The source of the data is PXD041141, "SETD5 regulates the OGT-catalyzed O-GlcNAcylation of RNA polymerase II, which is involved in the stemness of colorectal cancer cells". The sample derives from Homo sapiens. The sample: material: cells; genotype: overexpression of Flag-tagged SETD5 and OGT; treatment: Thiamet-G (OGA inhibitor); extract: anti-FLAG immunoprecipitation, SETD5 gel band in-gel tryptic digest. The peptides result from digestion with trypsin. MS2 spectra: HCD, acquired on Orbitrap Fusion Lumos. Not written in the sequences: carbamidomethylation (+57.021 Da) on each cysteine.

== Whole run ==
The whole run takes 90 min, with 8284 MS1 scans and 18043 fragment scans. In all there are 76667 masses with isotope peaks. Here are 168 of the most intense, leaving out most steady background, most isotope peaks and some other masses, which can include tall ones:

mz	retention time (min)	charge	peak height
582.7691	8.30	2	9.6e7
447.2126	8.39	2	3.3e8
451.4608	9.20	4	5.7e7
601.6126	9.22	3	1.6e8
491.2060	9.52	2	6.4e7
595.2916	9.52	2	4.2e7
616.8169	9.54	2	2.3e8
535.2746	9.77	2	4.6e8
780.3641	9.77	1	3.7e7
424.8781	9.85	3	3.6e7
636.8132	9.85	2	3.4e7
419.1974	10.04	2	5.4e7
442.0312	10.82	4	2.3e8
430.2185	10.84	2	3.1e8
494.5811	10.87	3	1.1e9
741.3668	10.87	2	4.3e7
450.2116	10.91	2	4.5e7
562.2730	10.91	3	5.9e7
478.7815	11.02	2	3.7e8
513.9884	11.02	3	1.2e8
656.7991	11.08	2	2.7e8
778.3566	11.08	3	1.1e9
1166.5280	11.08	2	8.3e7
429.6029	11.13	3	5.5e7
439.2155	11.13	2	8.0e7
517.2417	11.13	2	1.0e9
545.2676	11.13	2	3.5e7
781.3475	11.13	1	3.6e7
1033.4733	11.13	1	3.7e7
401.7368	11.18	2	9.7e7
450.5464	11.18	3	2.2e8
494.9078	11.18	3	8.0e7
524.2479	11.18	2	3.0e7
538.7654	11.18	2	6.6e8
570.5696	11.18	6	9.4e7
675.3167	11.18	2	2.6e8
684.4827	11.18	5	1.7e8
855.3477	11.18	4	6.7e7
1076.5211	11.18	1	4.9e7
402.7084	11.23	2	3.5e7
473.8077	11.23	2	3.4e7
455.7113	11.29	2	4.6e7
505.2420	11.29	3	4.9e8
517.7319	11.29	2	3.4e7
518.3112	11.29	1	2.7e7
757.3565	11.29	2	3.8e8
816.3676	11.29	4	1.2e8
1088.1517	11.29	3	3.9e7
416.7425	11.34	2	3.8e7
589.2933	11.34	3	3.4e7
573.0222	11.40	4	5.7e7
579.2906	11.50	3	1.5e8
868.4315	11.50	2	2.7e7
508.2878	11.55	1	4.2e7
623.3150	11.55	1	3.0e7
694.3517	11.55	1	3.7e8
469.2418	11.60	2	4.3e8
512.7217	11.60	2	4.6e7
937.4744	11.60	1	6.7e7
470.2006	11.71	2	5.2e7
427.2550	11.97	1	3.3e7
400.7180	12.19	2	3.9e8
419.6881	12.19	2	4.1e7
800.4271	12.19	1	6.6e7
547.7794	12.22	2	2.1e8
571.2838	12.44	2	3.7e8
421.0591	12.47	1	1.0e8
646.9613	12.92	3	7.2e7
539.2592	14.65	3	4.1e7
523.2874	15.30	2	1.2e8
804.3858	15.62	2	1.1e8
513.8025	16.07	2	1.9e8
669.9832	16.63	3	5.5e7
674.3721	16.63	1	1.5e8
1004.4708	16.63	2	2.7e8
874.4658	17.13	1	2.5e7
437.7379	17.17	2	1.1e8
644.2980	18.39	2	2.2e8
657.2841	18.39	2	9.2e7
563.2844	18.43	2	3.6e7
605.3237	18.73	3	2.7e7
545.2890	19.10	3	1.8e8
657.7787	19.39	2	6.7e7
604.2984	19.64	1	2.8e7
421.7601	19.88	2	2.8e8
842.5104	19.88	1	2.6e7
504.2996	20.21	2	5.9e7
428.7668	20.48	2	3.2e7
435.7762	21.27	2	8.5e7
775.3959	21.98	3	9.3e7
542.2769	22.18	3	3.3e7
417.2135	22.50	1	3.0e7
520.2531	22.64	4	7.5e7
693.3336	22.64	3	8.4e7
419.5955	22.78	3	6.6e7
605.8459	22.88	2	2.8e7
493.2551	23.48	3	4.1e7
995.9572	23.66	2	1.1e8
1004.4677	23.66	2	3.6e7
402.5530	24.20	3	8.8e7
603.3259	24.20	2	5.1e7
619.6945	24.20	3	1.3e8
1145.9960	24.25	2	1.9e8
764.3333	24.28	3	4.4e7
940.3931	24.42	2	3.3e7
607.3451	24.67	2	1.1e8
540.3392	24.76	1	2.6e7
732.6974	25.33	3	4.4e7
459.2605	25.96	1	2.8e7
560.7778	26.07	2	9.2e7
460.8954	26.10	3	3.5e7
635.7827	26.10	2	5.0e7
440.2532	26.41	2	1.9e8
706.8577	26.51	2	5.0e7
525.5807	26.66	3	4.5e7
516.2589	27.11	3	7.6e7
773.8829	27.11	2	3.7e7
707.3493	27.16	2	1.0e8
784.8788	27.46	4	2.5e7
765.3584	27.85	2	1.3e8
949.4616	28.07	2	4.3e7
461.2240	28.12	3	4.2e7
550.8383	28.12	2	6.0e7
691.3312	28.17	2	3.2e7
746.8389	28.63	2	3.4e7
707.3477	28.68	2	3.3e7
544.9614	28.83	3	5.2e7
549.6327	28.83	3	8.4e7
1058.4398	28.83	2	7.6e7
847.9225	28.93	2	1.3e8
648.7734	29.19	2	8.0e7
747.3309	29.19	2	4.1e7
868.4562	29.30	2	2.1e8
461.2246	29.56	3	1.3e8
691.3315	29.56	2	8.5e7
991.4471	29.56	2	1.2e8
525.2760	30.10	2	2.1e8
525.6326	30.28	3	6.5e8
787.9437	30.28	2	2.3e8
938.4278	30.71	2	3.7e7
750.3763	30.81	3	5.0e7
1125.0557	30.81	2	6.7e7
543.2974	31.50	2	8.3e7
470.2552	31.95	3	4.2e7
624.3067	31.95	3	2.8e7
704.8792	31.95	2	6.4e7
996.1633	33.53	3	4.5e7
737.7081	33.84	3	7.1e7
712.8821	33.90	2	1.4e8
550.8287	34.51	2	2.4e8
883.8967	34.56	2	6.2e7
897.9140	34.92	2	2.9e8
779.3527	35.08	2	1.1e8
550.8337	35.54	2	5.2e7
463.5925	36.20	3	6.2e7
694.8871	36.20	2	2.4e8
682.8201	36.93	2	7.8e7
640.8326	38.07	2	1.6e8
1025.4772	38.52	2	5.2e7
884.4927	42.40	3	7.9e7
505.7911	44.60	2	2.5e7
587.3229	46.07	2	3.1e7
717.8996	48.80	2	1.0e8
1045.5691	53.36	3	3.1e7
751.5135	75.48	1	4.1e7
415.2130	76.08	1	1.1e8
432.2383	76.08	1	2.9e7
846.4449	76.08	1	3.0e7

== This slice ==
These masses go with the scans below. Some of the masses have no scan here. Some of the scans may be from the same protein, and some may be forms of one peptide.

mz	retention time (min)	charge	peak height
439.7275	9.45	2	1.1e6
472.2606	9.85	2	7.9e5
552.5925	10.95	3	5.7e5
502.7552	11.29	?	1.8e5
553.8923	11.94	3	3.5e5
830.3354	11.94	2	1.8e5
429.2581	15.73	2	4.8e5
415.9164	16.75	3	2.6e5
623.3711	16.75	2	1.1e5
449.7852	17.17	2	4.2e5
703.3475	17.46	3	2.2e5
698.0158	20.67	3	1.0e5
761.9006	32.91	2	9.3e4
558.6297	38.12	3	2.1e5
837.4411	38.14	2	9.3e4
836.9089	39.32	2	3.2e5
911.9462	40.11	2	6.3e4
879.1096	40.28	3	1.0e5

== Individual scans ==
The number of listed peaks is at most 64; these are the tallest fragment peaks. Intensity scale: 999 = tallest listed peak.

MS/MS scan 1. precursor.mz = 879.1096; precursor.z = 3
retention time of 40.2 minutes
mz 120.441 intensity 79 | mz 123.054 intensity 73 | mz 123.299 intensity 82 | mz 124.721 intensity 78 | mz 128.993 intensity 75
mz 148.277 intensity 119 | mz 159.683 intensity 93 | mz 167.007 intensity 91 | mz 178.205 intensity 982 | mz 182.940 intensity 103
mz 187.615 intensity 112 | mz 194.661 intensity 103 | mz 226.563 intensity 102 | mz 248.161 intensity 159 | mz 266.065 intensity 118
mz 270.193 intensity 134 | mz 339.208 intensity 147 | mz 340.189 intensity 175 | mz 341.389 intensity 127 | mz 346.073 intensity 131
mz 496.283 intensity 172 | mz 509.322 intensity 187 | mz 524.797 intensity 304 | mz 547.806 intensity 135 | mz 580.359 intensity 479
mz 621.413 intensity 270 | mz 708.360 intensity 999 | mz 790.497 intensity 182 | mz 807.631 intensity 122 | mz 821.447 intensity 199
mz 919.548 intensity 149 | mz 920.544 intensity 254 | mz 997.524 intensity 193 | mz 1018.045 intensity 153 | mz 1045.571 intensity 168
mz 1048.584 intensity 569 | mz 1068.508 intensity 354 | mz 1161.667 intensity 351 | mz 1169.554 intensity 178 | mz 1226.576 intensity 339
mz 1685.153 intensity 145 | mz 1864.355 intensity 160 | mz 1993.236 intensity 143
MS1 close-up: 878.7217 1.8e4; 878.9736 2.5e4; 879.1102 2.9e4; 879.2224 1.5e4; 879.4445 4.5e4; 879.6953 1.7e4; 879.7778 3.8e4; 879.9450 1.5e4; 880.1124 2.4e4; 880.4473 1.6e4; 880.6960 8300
Interpretation: LRPAAAPLEELTM[+15.9949]GTSCLPDTFTK (high, 99%)
Source protein: General transcription factor 3C polypeptide 1 (GTF3C1, Q12789)
Ions assigned:
248.161  y(2)
496.283  y(4)
708.360  y(6)
821.447  y(7)
1068.508  y(9)
1169.554  y(10)
1226.576  y(11)
270.193  b(2)
509.322  b(5)
580.359  b(6)
339.208  b(7) 2+
790.497  b(8)
919.548  b(9)
1048.584  b(10)
524.797  b(10) 2+
1161.667  b(11)
340.189  internal PLE

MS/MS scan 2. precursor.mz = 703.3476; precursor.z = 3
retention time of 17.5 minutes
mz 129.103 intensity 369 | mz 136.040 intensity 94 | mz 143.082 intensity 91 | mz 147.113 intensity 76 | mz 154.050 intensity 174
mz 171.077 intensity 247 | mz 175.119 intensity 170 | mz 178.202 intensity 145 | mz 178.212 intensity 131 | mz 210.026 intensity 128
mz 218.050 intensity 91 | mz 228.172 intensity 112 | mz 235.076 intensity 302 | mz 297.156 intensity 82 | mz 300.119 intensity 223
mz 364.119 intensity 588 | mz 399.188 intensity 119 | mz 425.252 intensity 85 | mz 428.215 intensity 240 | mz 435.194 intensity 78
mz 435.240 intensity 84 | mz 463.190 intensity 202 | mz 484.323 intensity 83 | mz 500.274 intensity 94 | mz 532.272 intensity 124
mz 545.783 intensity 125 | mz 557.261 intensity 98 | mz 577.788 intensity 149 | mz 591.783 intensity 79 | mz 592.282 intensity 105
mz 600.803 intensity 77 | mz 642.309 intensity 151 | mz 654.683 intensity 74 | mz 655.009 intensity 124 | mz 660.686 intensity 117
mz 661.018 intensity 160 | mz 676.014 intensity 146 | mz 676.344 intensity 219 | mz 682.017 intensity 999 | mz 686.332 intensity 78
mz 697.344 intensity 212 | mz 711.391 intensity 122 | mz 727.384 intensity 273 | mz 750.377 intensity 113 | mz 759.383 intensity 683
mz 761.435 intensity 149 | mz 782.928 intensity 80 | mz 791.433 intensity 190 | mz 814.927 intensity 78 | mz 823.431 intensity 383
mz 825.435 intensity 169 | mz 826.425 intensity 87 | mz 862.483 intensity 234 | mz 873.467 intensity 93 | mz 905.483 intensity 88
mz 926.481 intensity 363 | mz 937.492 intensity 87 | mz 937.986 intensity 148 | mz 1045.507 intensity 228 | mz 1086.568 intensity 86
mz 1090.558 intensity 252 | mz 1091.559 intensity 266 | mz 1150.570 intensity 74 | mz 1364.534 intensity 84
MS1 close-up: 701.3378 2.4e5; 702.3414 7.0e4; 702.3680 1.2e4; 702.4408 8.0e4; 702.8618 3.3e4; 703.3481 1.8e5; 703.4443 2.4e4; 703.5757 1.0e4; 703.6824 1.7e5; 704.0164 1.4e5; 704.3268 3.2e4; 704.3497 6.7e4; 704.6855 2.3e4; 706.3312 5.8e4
Interpretation: SM[+15.9949]EVKPAQASHTNYLLM[+15.9949]R (high, 99%)
Source protein: General transcription factor 3C polypeptide 1 (GTF3C1, Q12789)
Ions assigned:
175.119  y(1)
435.240  y(3)
711.391  y(5)
825.435  y(6)
926.481  y(7)
532.272  y(8) 2+
1150.570  y(9)
823.431  y(14) 2+
937.492  y(16) 2+
235.076  b(2)
364.119  b(3)
463.190  b(4)
759.383  b(7)
1045.507  b(10)
591.783  b(11) 2+
642.309  b(12) 2+
484.323  y(4)-CH4SO
761.435  y(6)-CH4SO
862.483  y(7)-CH4SO
500.274  y(8)-CH4SO 2+
1086.568  y(9)-CH4SO
750.377  y(13)-H2O 2+
791.433  y(14)-CH4SO 2+
814.927  y(14)-NH3 2+
905.483  y(16)-CH4SO 2+
171.077  b(2)-CH4SO
300.119  b(3)-CH4SO
399.188  b(4)-CH4SO
435.194  a(4)
682.017  precursor-CH4SO 3+
697.344  precursor-H2O 3+
297.156  internal PAQ
425.252  internal KPAQ
592.282  internal PAQASH
937.986  y(16) 2+ iso1

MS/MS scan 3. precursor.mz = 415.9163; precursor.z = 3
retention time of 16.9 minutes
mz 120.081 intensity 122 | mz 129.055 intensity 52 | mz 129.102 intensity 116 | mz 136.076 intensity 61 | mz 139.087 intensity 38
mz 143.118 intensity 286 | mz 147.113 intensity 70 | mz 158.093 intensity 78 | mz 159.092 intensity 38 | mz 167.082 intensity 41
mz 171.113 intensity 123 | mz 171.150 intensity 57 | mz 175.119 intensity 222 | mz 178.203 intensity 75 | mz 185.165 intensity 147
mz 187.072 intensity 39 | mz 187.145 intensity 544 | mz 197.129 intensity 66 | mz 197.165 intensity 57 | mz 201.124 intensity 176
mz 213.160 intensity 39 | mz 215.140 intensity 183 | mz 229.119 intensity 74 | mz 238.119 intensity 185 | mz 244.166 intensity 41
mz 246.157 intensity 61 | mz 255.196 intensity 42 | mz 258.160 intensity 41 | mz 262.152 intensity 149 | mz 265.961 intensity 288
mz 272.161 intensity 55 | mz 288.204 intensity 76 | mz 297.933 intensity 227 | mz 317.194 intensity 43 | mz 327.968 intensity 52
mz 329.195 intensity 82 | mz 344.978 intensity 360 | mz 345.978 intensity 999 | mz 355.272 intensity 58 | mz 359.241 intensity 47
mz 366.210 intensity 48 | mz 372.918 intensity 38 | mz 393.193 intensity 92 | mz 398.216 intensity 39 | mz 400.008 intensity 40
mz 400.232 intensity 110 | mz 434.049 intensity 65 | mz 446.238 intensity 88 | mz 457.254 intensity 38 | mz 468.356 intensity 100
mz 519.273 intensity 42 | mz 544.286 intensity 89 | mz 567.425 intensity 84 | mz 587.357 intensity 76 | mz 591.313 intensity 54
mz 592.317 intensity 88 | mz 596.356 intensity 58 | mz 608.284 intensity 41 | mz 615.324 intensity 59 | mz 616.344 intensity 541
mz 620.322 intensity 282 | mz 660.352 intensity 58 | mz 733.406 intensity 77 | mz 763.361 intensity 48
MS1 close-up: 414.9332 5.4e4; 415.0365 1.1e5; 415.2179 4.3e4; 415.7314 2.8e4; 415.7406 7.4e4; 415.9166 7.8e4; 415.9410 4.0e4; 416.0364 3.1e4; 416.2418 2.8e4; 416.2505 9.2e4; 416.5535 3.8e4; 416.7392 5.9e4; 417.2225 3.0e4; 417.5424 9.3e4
Interpretation: KLIIVASQAM[+15.9949]R (fairly high, 90%)
Source protein: General transcription factor 3C polypeptide 1 (GTF3C1, Q12789)
Ions assigned:
175.119  y(1)
393.193  y(3)
608.284  y(5)
446.238  y(8) 2+
355.272  b(3)
468.356  b(4)
567.425  b(5)
158.093  y(1)-NH3
329.195  y(3)-CH4SO
457.254  y(4)-CH4SO
544.286  y(5)-CH4SO
615.324  y(6)-CH4SO

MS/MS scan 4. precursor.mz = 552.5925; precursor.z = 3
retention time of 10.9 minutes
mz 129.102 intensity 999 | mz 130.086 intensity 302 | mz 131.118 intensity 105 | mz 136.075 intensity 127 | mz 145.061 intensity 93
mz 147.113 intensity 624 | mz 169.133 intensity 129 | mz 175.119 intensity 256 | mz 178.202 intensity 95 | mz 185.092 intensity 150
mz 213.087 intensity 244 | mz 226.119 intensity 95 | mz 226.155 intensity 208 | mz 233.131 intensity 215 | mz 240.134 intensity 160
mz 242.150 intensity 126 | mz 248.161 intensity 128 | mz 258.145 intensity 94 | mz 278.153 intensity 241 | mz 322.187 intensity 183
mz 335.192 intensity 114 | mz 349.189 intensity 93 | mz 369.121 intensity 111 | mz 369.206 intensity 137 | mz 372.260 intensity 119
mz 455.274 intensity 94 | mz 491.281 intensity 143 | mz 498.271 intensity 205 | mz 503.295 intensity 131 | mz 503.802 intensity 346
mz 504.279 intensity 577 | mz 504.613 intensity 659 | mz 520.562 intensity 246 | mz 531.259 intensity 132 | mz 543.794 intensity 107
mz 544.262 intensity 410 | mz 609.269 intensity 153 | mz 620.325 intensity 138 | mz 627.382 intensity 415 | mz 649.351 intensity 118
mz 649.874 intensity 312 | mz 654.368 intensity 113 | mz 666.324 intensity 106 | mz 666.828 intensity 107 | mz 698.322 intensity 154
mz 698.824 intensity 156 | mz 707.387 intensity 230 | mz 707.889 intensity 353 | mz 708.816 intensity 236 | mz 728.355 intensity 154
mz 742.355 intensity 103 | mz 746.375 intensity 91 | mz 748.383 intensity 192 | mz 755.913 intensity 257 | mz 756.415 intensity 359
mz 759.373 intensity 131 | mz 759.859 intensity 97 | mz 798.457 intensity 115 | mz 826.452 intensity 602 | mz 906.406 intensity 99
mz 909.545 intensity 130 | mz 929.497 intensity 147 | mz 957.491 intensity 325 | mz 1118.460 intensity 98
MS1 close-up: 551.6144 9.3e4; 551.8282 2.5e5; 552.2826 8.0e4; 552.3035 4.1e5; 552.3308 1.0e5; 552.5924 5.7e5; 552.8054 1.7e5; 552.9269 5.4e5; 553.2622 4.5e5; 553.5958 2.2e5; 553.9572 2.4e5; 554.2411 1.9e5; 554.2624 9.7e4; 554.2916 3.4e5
Interpretation: M[+15.9949]IM[+15.9949]DQEKQEGVSTK (fairly high, 90%)
Source protein: General transcription factor 3C polypeptide 1 (GTF3C1, Q12789)
Ions assigned:
147.113  y(1)
248.161  y(2)
335.192  y(3)
491.281  y(5)
620.325  y(6)
748.383  y(7)
698.322  y(12) 2+
129.102  y(1)-H2O
130.086  y(1)-NH3
666.324  y(12)-CH4SO 2+
233.131  a(2)
531.259  precursor-CH4SO 3+
666.828  y(12)-CH4SO 2+ iso1
698.824  y(12) 2+ iso1

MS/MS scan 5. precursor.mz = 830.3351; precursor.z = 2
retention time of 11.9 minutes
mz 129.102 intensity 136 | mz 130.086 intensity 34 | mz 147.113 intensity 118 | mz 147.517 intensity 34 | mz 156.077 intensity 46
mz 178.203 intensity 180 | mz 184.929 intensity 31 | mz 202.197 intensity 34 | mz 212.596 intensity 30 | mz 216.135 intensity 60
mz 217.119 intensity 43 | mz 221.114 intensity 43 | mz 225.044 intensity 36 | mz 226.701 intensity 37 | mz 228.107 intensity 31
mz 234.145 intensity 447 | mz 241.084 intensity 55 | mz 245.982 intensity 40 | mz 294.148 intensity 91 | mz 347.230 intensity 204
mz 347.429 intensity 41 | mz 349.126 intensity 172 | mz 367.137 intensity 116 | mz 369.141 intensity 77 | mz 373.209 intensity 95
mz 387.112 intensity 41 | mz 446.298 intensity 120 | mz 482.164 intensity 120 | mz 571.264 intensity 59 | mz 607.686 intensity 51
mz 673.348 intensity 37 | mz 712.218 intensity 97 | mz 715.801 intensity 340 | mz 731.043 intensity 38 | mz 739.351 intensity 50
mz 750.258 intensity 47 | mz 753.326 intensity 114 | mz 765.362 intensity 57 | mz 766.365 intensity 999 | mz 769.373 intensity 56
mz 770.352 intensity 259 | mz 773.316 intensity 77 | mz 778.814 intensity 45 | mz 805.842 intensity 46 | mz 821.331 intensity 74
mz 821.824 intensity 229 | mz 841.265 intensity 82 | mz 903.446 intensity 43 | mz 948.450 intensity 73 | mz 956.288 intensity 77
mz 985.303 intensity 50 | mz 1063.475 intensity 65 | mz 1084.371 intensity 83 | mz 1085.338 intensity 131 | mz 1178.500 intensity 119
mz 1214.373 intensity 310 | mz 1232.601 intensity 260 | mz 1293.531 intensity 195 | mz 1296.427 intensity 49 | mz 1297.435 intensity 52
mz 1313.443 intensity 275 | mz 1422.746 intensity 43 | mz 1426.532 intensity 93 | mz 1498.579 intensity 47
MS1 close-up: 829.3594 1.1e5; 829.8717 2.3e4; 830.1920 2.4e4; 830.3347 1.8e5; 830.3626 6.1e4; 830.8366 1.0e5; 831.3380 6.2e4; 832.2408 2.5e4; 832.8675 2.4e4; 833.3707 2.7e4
Interpretation: NDHDDDEDEEVISK (high, 99%)
Source protein: General transcription factor 3C polypeptide 1 (GTF3C1, Q12789)
Ions assigned:
147.113  y(1)
234.145  y(2)
347.230  y(3)
446.298  y(4)
948.450  y(8)
1063.475  y(9)
1178.500  y(10)
1293.531  y(11)
715.801  y(12) 2+
773.316  y(13) 2+
367.137  b(3)
482.164  b(4)
712.218  b(6)
841.265  b(7)
956.288  b(8)
1085.338  b(9)
1214.373  b(10)
607.686  b(10) 2+
1313.443  b(11)
1426.532  b(12)
129.102  y(1)-H2O
130.086  y(1)-NH3
216.135  y(2)-H2O
217.119  y(2)-NH3
349.126  b(3)-H2O
1296.427  b(11)-NH3
821.331  precursor-H2O 2+
821.824  precursor-NH3 2+
1297.435  b(11)-NH3 iso1

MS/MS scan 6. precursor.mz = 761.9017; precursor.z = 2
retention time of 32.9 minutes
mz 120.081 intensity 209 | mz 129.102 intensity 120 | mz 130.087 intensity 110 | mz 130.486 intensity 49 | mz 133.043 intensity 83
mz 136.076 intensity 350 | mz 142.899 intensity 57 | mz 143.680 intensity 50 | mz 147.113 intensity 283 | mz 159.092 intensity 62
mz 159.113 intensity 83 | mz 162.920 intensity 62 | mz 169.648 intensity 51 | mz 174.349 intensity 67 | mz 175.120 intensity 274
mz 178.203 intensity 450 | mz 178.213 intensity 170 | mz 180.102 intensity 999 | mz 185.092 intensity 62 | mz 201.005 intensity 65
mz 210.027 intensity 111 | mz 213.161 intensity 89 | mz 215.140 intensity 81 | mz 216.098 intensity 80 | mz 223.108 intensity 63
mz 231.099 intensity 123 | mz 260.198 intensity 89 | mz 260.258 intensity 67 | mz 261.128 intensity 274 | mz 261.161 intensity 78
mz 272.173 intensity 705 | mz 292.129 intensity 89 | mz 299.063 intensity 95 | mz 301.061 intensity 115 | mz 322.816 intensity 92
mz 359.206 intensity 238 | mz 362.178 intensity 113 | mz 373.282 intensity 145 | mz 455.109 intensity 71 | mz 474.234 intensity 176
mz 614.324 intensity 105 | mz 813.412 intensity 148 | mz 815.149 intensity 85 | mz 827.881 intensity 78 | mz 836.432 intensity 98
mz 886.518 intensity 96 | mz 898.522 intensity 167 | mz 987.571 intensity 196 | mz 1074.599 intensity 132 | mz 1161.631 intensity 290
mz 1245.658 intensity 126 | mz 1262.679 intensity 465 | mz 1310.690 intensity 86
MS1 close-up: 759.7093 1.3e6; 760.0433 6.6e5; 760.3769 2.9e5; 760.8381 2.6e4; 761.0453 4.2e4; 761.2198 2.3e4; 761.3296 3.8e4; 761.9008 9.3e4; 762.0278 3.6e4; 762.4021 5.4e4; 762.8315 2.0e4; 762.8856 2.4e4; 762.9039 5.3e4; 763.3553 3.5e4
Interpretation: LM[+15.9949]TSSTNNWVLIK (high, 99%)
Source protein: AP-3 complex subunit delta-1 (AP3D1, O14617)
Ions assigned:
147.113  y(1)
260.198  y(2)
373.282  y(3)
886.518  y(7)
987.571  y(8)
1074.599  y(9)
1161.631  y(10)
1262.679  y(11)
261.128  b(2)
362.178  b(3)
129.102  y(1)-H2O
130.087  y(1)-NH3
1245.658  y(11)-NH3
159.092  Imm-W

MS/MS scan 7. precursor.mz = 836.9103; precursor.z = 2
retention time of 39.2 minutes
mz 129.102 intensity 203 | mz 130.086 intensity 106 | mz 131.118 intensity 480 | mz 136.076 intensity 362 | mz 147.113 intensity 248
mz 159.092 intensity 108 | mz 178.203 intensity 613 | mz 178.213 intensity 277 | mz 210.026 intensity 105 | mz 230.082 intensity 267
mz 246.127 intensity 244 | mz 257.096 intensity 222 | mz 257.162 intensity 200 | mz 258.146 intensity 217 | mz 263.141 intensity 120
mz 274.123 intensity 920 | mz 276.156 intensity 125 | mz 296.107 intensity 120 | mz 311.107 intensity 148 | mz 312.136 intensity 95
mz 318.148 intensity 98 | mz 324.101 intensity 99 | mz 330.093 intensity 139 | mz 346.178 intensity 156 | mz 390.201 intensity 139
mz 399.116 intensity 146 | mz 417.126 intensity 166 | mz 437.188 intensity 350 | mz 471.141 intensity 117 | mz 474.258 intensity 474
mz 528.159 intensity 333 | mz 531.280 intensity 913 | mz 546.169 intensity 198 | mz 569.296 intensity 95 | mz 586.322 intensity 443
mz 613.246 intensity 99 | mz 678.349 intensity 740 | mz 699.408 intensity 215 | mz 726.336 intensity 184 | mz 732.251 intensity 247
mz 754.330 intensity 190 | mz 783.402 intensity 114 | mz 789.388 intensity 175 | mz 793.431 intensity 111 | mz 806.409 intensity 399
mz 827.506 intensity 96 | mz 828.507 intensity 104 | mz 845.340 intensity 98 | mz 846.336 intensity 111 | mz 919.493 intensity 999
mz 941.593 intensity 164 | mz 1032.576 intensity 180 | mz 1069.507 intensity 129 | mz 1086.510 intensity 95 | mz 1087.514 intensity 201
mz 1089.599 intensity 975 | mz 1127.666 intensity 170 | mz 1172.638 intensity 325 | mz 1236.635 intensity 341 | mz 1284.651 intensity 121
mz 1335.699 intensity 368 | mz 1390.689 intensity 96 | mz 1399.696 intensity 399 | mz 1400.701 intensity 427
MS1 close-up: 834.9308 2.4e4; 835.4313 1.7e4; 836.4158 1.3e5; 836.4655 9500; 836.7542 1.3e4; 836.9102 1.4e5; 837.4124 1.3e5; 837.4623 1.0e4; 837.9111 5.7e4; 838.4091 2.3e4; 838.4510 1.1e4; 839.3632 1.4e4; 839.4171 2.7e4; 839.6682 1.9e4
Interpretation: LCYM[+15.9949]GLLQFGPTEK (high, 99%)
Source protein: General transcription factor 3C polypeptide 1 (GTF3C1, Q12789)
Ions assigned:
147.113  y(1)
276.156  y(2)
474.258  y(4)
531.280  y(5)
678.349  y(6)
806.409  y(7)
919.493  y(8)
1032.576  y(9)
1089.599  y(10)
1236.635  y(11)
1399.696  y(12)
274.123  b(2)
437.188  b(3)
754.330  b(6)
129.102  y(1)-H2O
130.086  y(1)-NH3
258.146  y(2)-H2O
789.388  y(7)-NH3
1172.638  y(11)-CH4SO
1335.699  y(12)-CH4SO
246.127  a(2)
726.336  a(6)
296.107  internal CY-CO
311.107  internal YM[+15.9949]
318.148  internal M[+15.9949]GL
324.101  internal CY
471.141  internal CYM[+15.9949]
528.159  internal CYM[+15.9949]G
136.076  Imm-Y
1400.701  y(12) iso1

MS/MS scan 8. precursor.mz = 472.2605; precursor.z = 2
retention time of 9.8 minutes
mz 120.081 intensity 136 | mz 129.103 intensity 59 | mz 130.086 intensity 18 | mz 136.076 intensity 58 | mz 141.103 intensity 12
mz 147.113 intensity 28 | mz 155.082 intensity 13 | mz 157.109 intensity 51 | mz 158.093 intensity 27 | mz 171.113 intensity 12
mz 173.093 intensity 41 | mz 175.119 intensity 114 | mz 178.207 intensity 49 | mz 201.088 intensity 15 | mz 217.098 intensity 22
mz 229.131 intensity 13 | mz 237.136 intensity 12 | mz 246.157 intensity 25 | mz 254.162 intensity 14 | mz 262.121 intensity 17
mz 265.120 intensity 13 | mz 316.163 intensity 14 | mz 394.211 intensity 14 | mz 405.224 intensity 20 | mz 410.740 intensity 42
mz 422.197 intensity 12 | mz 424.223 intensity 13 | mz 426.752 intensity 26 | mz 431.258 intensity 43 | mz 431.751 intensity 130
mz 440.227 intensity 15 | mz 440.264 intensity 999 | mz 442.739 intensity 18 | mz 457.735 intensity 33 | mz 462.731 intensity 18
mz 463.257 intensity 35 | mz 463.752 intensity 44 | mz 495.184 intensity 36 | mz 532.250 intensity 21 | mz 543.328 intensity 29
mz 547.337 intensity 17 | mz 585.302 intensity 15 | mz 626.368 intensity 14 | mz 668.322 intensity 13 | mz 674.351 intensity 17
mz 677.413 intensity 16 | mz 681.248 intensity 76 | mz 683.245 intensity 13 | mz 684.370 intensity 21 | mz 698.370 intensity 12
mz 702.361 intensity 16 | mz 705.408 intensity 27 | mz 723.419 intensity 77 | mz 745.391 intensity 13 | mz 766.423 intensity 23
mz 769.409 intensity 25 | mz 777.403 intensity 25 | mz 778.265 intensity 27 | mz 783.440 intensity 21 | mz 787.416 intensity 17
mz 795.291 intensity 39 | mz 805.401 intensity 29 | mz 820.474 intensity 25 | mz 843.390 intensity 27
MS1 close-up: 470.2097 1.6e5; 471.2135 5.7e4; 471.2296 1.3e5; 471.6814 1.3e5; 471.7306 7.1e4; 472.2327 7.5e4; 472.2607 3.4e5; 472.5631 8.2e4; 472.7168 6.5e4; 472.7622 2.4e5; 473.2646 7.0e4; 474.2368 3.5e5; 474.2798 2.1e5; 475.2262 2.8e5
Interpretation: RPM[+15.9949]PLSAR (fairly high, 90%)
Source protein: General transcription factor 3C polypeptide 1 (GTF3C1, Q12789)
Ions assigned:
175.119  y(1)
246.157  y(2)
543.328  y(5)
787.416  y(7)
394.211  y(7) 2+
254.162  b(2)
698.370  b(6)
769.409  b(7)
157.109  y(1)-H2O
158.093  y(1)-NH3
229.131  y(2)-NH3
316.163  y(3)-NH3
626.368  y(6)-CH4SO
723.419  y(7)-CH4SO
237.136  b(2)-NH3
547.337  b(5)-CH4SO
705.408  b(7)-CH4SO
440.264  precursor-CH4SO 2+
463.257  precursor-H2O 2+
463.752  precursor-NH3 2+

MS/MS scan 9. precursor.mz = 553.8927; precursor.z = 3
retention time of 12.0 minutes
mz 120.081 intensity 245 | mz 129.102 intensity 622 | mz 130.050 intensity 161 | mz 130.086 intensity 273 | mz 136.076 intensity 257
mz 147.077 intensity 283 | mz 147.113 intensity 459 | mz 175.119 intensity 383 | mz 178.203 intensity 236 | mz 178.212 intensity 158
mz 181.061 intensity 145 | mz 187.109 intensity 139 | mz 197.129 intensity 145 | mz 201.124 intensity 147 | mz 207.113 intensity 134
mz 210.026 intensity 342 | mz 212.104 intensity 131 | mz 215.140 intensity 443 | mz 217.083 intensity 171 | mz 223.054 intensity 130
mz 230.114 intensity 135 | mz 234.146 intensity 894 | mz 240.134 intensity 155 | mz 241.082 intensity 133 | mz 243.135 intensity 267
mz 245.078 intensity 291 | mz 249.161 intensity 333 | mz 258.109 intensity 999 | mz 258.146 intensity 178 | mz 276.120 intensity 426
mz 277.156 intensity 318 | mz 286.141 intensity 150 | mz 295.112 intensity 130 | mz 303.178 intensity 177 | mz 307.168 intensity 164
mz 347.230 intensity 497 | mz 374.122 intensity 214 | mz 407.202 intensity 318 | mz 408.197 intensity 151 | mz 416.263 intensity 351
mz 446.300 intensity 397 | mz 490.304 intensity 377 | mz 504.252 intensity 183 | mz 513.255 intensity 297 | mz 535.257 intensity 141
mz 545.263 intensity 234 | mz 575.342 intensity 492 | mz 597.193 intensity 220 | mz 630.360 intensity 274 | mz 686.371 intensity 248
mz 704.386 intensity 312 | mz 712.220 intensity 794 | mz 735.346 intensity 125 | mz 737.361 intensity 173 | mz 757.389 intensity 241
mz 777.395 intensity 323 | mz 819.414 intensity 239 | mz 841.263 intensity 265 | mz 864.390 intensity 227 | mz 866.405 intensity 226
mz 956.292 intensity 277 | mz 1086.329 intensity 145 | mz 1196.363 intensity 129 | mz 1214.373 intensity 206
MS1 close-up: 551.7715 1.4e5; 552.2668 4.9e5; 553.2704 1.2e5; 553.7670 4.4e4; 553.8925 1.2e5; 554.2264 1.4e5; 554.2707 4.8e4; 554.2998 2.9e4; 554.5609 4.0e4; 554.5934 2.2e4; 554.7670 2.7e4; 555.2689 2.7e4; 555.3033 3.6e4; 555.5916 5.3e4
The same neutral mass as scan 5, in a different charge state and at about the same time. The peaks in common include scan 5's b(6), b(7), b(8), b(10), y(1), y(2), y(3) and y(4).
Interpretation: NDHDDDEDEEVISK (high, 99%)
Source protein: General transcription factor 3C polypeptide 1 (GTF3C1, Q12789)
Ions assigned:
147.113  y(1)
234.146  y(2)
347.230  y(3)
446.300  y(4)
575.342  y(5)
704.386  y(6)
819.414  y(7)
597.193  b(5)
712.220  b(6)
841.263  b(7)
956.292  b(8)
1214.373  b(10)
129.102  y(1)-H2O
130.086  y(1)-NH3
215.140  y(4)-NH3 2+
686.371  y(6)-H2O
1196.363  b(10)-H2O
374.122  internal EDE

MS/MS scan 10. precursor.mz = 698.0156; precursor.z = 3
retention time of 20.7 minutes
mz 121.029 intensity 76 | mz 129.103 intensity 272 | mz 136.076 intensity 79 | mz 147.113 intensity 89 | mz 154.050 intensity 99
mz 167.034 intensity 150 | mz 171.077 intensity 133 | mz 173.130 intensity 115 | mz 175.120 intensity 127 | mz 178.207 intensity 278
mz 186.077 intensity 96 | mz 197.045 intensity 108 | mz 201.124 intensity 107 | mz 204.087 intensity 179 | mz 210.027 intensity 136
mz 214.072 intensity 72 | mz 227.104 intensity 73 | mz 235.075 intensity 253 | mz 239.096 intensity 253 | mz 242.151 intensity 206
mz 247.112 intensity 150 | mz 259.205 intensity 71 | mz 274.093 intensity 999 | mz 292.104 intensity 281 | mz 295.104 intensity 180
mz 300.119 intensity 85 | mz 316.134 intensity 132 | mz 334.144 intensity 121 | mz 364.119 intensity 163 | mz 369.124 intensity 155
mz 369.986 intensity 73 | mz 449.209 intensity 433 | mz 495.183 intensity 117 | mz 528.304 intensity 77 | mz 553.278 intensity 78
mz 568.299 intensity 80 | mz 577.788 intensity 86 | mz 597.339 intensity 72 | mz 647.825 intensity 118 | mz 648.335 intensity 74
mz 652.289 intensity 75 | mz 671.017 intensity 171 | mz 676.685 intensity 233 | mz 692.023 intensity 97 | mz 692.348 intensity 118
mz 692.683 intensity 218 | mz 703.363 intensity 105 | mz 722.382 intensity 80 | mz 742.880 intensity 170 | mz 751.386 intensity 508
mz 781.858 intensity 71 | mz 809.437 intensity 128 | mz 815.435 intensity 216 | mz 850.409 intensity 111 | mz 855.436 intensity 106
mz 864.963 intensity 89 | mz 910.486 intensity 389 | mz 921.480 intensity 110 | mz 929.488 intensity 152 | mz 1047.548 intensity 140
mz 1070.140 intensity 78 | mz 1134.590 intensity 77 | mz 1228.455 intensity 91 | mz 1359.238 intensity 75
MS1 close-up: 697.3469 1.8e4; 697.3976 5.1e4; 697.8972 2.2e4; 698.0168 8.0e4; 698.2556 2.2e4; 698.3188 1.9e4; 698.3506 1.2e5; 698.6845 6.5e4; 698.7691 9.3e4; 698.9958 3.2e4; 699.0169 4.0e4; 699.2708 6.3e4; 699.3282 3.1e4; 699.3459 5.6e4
Compared with scan 2, the neutral mass is about 16.00 Da lighter. Shared peaks include that scan's b(2), b(3) and y(1). Moved by the same mass, divided by the ion's charge: scan 2's y(6) to 809.437, y(7) to 910.486, y(14) 2+ to 815.435, y(16) 2+ to 929.488.
Interpretation: SM[+15.9949]EVKPAQASHTNYLLMR (high, 99%)
Source protein: General transcription factor 3C polypeptide 1 (GTF3C1, Q12789)
Ions assigned:
175.120  y(1)
809.437  y(6)
910.486  y(7)
1047.548  y(8)
751.386  y(13) 2+
815.435  y(14) 2+
864.963  y(15) 2+
929.488  y(16) 2+
235.075  b(2)
364.119  b(3)
742.880  y(13)-NH3 2+
171.077  b(2)-CH4SO
300.119  b(3)-CH4SO
676.685  precursor-CH4SO 3+
692.348  precursor-NH3 3+
136.076  Imm-Y
692.683  precursor-NH3 3+ iso1

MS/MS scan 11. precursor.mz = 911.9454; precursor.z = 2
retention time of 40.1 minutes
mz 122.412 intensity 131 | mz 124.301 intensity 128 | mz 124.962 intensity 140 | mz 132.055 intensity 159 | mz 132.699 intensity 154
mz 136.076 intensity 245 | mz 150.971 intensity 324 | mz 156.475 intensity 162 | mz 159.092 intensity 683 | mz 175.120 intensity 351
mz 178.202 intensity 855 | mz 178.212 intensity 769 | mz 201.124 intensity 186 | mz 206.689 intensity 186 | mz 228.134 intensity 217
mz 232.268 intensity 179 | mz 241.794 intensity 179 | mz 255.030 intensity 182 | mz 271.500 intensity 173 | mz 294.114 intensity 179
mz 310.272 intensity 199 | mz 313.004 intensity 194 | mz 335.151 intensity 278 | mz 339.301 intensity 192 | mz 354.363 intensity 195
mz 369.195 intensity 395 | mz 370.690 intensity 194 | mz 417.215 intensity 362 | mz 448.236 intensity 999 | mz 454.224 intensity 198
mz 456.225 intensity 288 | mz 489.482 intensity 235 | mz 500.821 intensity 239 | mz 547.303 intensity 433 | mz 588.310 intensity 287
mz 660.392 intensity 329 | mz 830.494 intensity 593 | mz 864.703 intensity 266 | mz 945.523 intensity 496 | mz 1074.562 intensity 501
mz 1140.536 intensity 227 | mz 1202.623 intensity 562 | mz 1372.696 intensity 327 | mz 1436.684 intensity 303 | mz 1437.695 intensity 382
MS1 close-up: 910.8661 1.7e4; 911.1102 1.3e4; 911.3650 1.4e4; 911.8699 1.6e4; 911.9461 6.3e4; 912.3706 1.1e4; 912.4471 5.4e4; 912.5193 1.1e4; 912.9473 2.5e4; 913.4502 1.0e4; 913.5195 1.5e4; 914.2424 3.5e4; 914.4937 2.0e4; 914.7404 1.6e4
Interpretation: VTWSM[+15.9949]QEDGLLVLCR (high, 99%)
Source protein: General transcription factor 3C polypeptide 1 (GTF3C1, Q12789)
Ions assigned:
175.120  y(1)
335.151  y(2)
448.236  y(3)
547.303  y(4)
660.392  y(5)
830.494  y(7)
945.523  y(8)
1074.562  y(9)
1202.623  y(10)
1436.684  y(12)
201.124  b(2)
1372.696  y(12)-CH4SO
369.195  b(3)-H2O
456.225  b(4)-H2O
159.092  Imm-W
1437.695  y(12) iso1

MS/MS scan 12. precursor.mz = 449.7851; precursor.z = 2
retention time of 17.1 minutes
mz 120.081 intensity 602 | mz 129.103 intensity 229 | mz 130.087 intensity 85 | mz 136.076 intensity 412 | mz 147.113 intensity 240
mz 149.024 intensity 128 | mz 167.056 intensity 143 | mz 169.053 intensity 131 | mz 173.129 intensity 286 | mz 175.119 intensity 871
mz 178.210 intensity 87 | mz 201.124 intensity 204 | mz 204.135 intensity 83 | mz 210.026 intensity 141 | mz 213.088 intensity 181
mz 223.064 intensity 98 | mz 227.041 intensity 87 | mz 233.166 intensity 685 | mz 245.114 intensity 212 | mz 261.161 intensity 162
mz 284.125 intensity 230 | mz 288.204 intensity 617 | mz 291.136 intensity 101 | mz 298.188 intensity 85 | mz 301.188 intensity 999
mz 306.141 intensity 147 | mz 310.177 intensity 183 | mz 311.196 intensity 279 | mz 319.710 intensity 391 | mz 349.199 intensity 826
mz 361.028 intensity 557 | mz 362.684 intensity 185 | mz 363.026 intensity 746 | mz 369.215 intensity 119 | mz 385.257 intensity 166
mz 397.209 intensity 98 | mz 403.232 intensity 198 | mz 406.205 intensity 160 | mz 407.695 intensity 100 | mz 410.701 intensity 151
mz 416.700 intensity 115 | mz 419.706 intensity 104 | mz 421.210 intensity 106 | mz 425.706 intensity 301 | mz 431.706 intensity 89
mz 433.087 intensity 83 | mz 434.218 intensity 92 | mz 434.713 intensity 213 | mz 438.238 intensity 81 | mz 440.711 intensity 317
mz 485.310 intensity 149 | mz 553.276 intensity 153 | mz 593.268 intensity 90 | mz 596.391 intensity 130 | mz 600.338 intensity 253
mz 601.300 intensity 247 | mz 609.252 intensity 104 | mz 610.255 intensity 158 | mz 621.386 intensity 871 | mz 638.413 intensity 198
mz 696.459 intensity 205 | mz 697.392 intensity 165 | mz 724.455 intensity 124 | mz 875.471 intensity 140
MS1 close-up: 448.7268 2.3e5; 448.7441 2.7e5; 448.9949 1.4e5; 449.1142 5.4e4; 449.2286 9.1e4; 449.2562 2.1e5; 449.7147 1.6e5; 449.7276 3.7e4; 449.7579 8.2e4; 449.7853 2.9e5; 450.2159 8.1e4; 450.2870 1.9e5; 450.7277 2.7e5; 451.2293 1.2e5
Interpretation: FLPRPIR (medium, 70%)
Source protein: General transcription factor 3C polypeptide 1 (GTF3C1, Q12789), if the peptide is right
Ions assigned:
175.119  y(1)
288.204  y(2)
385.257  y(3)
638.413  y(5)
319.710  y(5) 2+
261.161  b(2)
724.455  b(6)
621.386  y(5)-NH3
311.196  y(5)-NH3 2+
233.166  a(2)
696.459  a(6)
120.081  Imm-F

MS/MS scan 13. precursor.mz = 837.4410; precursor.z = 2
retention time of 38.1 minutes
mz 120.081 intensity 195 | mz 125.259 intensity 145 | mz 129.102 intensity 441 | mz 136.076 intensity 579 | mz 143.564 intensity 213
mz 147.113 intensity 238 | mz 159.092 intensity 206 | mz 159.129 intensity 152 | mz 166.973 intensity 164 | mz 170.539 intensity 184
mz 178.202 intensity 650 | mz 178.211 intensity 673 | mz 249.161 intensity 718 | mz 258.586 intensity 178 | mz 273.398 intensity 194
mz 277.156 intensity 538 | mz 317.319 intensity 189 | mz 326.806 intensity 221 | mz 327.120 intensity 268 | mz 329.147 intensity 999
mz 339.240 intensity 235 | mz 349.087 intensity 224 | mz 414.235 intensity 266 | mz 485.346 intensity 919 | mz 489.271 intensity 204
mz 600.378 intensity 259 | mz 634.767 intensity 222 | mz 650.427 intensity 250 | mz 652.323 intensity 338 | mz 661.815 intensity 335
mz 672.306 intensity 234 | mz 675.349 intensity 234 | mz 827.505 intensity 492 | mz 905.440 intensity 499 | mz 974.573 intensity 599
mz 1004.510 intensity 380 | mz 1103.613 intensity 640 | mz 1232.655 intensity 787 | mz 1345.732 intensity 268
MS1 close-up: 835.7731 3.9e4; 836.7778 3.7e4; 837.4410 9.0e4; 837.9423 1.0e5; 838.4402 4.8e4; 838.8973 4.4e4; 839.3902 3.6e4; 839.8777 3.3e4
Interpretation: VDNLEEFLNDPLKK (high, 99%)
Source protein: General transcription factor 3C polypeptide 1 (GTF3C1, Q12789)
Ions assigned:
147.113  y(1)
485.346  y(4)
600.378  y(5)
827.505  y(7)
974.573  y(8)
1103.613  y(9)
1232.655  y(10)
1345.732  y(11)
329.147  b(3)
129.102  y(1)-H2O
339.240  internal PLK
120.081  Imm-F

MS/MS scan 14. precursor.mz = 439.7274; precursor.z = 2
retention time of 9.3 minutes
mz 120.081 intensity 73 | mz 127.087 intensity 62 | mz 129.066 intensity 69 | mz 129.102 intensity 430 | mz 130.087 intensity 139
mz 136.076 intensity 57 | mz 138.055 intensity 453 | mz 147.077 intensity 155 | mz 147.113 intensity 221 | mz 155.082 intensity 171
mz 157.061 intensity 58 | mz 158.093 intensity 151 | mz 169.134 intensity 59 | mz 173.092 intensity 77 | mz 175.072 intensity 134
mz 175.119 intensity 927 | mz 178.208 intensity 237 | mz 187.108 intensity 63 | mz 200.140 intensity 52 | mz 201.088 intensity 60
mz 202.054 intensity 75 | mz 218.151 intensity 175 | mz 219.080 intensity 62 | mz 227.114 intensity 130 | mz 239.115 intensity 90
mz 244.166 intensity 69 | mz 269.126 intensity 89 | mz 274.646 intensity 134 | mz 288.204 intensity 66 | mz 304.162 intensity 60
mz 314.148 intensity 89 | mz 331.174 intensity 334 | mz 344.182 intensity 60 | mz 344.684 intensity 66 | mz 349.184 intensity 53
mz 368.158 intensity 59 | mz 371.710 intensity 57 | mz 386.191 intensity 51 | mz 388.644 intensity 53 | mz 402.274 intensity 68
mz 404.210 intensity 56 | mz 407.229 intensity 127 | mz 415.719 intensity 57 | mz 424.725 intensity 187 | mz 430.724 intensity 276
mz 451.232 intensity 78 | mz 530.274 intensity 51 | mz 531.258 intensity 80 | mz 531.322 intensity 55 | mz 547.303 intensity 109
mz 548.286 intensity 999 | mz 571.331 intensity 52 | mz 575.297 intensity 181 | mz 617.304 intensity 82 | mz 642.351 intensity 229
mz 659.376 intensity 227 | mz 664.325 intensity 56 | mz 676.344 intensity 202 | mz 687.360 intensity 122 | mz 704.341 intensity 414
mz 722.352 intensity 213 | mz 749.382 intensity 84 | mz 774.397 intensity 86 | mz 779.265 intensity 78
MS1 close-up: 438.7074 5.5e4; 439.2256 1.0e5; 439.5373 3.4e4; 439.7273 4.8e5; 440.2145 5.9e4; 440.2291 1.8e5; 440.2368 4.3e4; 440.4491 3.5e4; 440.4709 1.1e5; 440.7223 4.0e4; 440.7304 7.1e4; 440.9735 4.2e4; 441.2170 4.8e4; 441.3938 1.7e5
Interpretation: SSRPFER (fairly high, 95%)
Source protein: General transcription factor 3C polypeptide 1 (GTF3C1, Q12789)
Ions assigned:
175.119  y(1)
304.162  y(2)
451.232  y(3)
548.286  y(4)
274.646  y(4) 2+
175.072  b(2)
331.174  b(3)
575.297  b(5)
704.341  b(6)
158.093  y(1)-NH3
530.274  y(4)-H2O
531.258  y(4)-NH3
687.360  y(5)-NH3
344.182  y(5)-NH3 2+
774.397  y(6)-NH3
157.061  b(2)-H2O
314.148  b(3)-NH3
147.077  a(2)
547.303  a(5)
676.344  a(6)
430.724  precursor-H2O 2+
120.081  Imm-F

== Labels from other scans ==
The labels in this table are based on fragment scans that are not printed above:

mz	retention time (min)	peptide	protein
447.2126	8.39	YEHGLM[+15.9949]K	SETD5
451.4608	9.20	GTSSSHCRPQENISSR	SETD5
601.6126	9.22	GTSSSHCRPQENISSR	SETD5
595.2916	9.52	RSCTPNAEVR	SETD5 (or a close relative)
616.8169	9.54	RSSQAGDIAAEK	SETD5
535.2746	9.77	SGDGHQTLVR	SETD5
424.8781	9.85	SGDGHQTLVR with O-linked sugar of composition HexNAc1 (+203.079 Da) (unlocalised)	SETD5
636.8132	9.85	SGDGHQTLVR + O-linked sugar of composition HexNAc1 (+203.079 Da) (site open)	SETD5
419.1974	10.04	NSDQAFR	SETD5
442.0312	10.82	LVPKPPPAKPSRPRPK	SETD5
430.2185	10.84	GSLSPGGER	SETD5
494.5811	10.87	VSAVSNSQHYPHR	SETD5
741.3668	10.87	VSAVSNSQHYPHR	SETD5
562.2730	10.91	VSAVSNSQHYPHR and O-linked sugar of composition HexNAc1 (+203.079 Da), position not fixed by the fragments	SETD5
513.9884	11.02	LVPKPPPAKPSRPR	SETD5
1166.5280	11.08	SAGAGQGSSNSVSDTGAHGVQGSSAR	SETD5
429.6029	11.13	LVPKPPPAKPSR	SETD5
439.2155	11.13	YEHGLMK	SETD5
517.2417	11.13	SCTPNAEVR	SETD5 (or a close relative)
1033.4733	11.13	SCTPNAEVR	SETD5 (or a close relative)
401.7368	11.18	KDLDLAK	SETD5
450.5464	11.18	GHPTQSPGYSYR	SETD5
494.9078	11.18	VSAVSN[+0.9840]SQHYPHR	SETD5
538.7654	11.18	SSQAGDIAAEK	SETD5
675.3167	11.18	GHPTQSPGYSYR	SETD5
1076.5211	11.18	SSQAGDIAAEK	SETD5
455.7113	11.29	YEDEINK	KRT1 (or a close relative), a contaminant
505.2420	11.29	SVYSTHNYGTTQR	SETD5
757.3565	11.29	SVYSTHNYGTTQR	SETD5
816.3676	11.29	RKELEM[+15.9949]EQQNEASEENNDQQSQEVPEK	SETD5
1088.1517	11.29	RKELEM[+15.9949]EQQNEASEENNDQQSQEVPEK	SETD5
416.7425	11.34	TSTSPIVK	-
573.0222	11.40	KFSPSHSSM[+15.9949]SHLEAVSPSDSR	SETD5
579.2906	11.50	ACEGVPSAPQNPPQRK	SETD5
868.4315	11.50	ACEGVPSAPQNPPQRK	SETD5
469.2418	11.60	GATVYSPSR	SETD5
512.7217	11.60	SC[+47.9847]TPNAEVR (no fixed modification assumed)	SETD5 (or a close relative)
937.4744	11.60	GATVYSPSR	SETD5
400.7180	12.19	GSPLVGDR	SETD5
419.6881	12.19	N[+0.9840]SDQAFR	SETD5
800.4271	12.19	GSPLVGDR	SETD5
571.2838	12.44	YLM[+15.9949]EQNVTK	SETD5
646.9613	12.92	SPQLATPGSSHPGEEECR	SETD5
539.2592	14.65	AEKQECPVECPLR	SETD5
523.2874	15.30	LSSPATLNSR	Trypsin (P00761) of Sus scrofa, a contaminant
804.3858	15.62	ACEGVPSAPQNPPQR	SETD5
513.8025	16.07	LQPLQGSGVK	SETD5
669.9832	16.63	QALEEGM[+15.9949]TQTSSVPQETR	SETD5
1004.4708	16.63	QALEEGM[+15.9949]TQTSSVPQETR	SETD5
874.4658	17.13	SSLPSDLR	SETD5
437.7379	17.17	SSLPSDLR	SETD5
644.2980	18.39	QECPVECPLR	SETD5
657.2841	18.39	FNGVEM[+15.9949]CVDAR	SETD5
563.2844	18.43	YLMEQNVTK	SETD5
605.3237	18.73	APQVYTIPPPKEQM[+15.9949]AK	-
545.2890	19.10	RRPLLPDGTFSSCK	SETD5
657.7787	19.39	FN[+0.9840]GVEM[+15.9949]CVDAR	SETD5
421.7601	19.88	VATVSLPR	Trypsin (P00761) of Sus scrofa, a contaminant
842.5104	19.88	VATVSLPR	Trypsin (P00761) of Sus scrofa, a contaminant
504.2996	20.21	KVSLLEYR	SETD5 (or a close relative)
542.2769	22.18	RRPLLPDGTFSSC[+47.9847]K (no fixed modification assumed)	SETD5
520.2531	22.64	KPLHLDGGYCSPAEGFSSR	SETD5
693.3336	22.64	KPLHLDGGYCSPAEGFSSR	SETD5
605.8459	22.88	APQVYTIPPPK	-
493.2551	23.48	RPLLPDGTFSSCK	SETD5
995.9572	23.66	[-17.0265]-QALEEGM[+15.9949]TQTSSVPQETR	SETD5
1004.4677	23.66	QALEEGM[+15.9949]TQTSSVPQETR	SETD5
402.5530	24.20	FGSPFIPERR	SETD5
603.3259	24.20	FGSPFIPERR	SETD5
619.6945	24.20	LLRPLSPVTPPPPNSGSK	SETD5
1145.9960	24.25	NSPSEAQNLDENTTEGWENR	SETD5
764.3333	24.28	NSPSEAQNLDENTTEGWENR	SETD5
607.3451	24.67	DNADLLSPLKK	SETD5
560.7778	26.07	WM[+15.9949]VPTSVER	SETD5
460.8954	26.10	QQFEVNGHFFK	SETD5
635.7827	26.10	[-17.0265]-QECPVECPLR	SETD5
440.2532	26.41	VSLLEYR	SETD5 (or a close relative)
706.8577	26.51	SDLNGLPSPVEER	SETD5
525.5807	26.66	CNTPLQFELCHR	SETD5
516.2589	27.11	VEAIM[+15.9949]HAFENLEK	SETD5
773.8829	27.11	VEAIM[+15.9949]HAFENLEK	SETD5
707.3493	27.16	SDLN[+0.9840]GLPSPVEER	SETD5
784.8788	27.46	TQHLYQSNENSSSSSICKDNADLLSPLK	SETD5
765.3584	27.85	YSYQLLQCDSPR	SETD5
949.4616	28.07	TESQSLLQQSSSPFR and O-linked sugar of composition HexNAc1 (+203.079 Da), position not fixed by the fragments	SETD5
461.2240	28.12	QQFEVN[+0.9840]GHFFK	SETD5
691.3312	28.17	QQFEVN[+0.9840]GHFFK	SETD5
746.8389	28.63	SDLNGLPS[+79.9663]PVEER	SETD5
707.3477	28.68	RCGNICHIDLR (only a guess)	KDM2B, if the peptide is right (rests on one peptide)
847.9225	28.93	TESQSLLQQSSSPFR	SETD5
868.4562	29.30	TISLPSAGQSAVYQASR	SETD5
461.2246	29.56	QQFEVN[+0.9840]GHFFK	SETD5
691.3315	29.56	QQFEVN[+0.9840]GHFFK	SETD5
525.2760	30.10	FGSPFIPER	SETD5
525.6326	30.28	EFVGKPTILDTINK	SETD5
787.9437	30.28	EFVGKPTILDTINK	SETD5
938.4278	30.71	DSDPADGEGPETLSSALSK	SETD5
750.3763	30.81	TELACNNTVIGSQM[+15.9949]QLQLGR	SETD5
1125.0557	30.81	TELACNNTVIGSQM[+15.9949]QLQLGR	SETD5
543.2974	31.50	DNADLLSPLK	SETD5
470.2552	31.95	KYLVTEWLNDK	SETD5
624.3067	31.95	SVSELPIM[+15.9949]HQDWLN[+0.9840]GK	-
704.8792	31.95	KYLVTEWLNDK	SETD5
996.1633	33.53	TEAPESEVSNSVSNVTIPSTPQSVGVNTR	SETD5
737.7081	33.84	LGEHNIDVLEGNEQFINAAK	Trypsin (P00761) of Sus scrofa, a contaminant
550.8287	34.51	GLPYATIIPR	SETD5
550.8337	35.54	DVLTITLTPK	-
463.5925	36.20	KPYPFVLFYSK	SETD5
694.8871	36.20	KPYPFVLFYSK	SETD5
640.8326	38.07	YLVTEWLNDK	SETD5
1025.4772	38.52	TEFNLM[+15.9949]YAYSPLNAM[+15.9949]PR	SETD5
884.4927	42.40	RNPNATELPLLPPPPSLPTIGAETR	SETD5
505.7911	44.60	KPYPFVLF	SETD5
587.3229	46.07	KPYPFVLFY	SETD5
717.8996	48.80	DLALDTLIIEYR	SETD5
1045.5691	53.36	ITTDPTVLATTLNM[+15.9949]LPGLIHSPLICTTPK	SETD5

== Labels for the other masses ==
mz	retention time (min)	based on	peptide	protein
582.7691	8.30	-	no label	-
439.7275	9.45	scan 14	SSRPFER	GTF3C1
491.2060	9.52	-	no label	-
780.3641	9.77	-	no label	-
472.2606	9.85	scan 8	RPM[+15.9949]PLSAR	GTF3C1
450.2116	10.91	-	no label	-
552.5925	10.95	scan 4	M[+15.9949]IM[+15.9949]DQEKQEGVSTK	GTF3C1
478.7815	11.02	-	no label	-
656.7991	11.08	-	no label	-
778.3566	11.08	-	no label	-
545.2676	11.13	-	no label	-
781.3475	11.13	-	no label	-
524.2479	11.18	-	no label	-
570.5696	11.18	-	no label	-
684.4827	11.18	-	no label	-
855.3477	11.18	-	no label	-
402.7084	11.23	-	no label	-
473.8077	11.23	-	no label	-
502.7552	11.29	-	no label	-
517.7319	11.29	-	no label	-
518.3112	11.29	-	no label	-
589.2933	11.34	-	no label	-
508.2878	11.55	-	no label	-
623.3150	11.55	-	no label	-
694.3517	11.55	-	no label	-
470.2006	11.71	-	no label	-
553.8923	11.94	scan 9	NDHDDDEDEEVISK	GTF3C1
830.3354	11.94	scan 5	NDHDDDEDEEVISK	GTF3C1
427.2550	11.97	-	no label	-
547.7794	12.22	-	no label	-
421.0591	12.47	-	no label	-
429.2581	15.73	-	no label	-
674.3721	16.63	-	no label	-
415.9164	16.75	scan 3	KLIIVASQAM[+15.9949]R	GTF3C1
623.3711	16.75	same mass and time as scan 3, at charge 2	KLIIVASQAM[+15.9949]R	GTF3C1
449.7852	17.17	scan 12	FLPRPIR (uncertain)	GTF3C1, if the peptide is right
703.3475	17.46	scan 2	SM[+15.9949]EVKPAQASHTNYLLM[+15.9949]R	GTF3C1
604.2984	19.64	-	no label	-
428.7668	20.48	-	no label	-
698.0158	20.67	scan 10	SM[+15.9949]EVKPAQASHTNYLLMR	GTF3C1
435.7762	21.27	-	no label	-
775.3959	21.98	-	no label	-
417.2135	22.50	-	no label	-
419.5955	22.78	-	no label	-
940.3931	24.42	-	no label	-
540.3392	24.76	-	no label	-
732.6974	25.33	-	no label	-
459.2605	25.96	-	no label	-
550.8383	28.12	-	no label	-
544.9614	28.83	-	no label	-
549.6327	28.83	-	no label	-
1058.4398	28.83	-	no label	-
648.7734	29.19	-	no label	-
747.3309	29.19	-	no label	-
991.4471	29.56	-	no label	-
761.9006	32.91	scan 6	LM[+15.9949]TSSTNNWVLIK	AP3D1
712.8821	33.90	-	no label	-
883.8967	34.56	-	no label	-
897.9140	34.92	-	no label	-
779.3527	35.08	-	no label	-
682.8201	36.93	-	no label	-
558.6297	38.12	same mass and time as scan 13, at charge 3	VDNLEEFLNDPLKK	GTF3C1
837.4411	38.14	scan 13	VDNLEEFLNDPLKK	GTF3C1
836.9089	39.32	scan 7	LCYM[+15.9949]GLLQFGPTEK	GTF3C1
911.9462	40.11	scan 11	VTWSM[+15.9949]QEDGLLVLCR	GTF3C1
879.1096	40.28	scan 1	LRPAAAPLEELTM[+15.9949]GTSCLPDTFTK	GTF3C1
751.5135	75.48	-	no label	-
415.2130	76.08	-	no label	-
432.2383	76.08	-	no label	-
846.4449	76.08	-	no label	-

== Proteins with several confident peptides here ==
- Scans 1, 2, 3, 4, 5, 7, 8, 9, 10, 11, 13 and 14: 10 peptides of General transcription factor 3C polypeptide 1 (GTF3C1, Q12789). These scans cover residues 148-158, 342-355, 640-653, 927-940, 972-985, 1017-1023, 1163-1170, 1263-1277, 1632-1649 and 1688-1711 of its 2109 residues. Scan 12 may belong here too.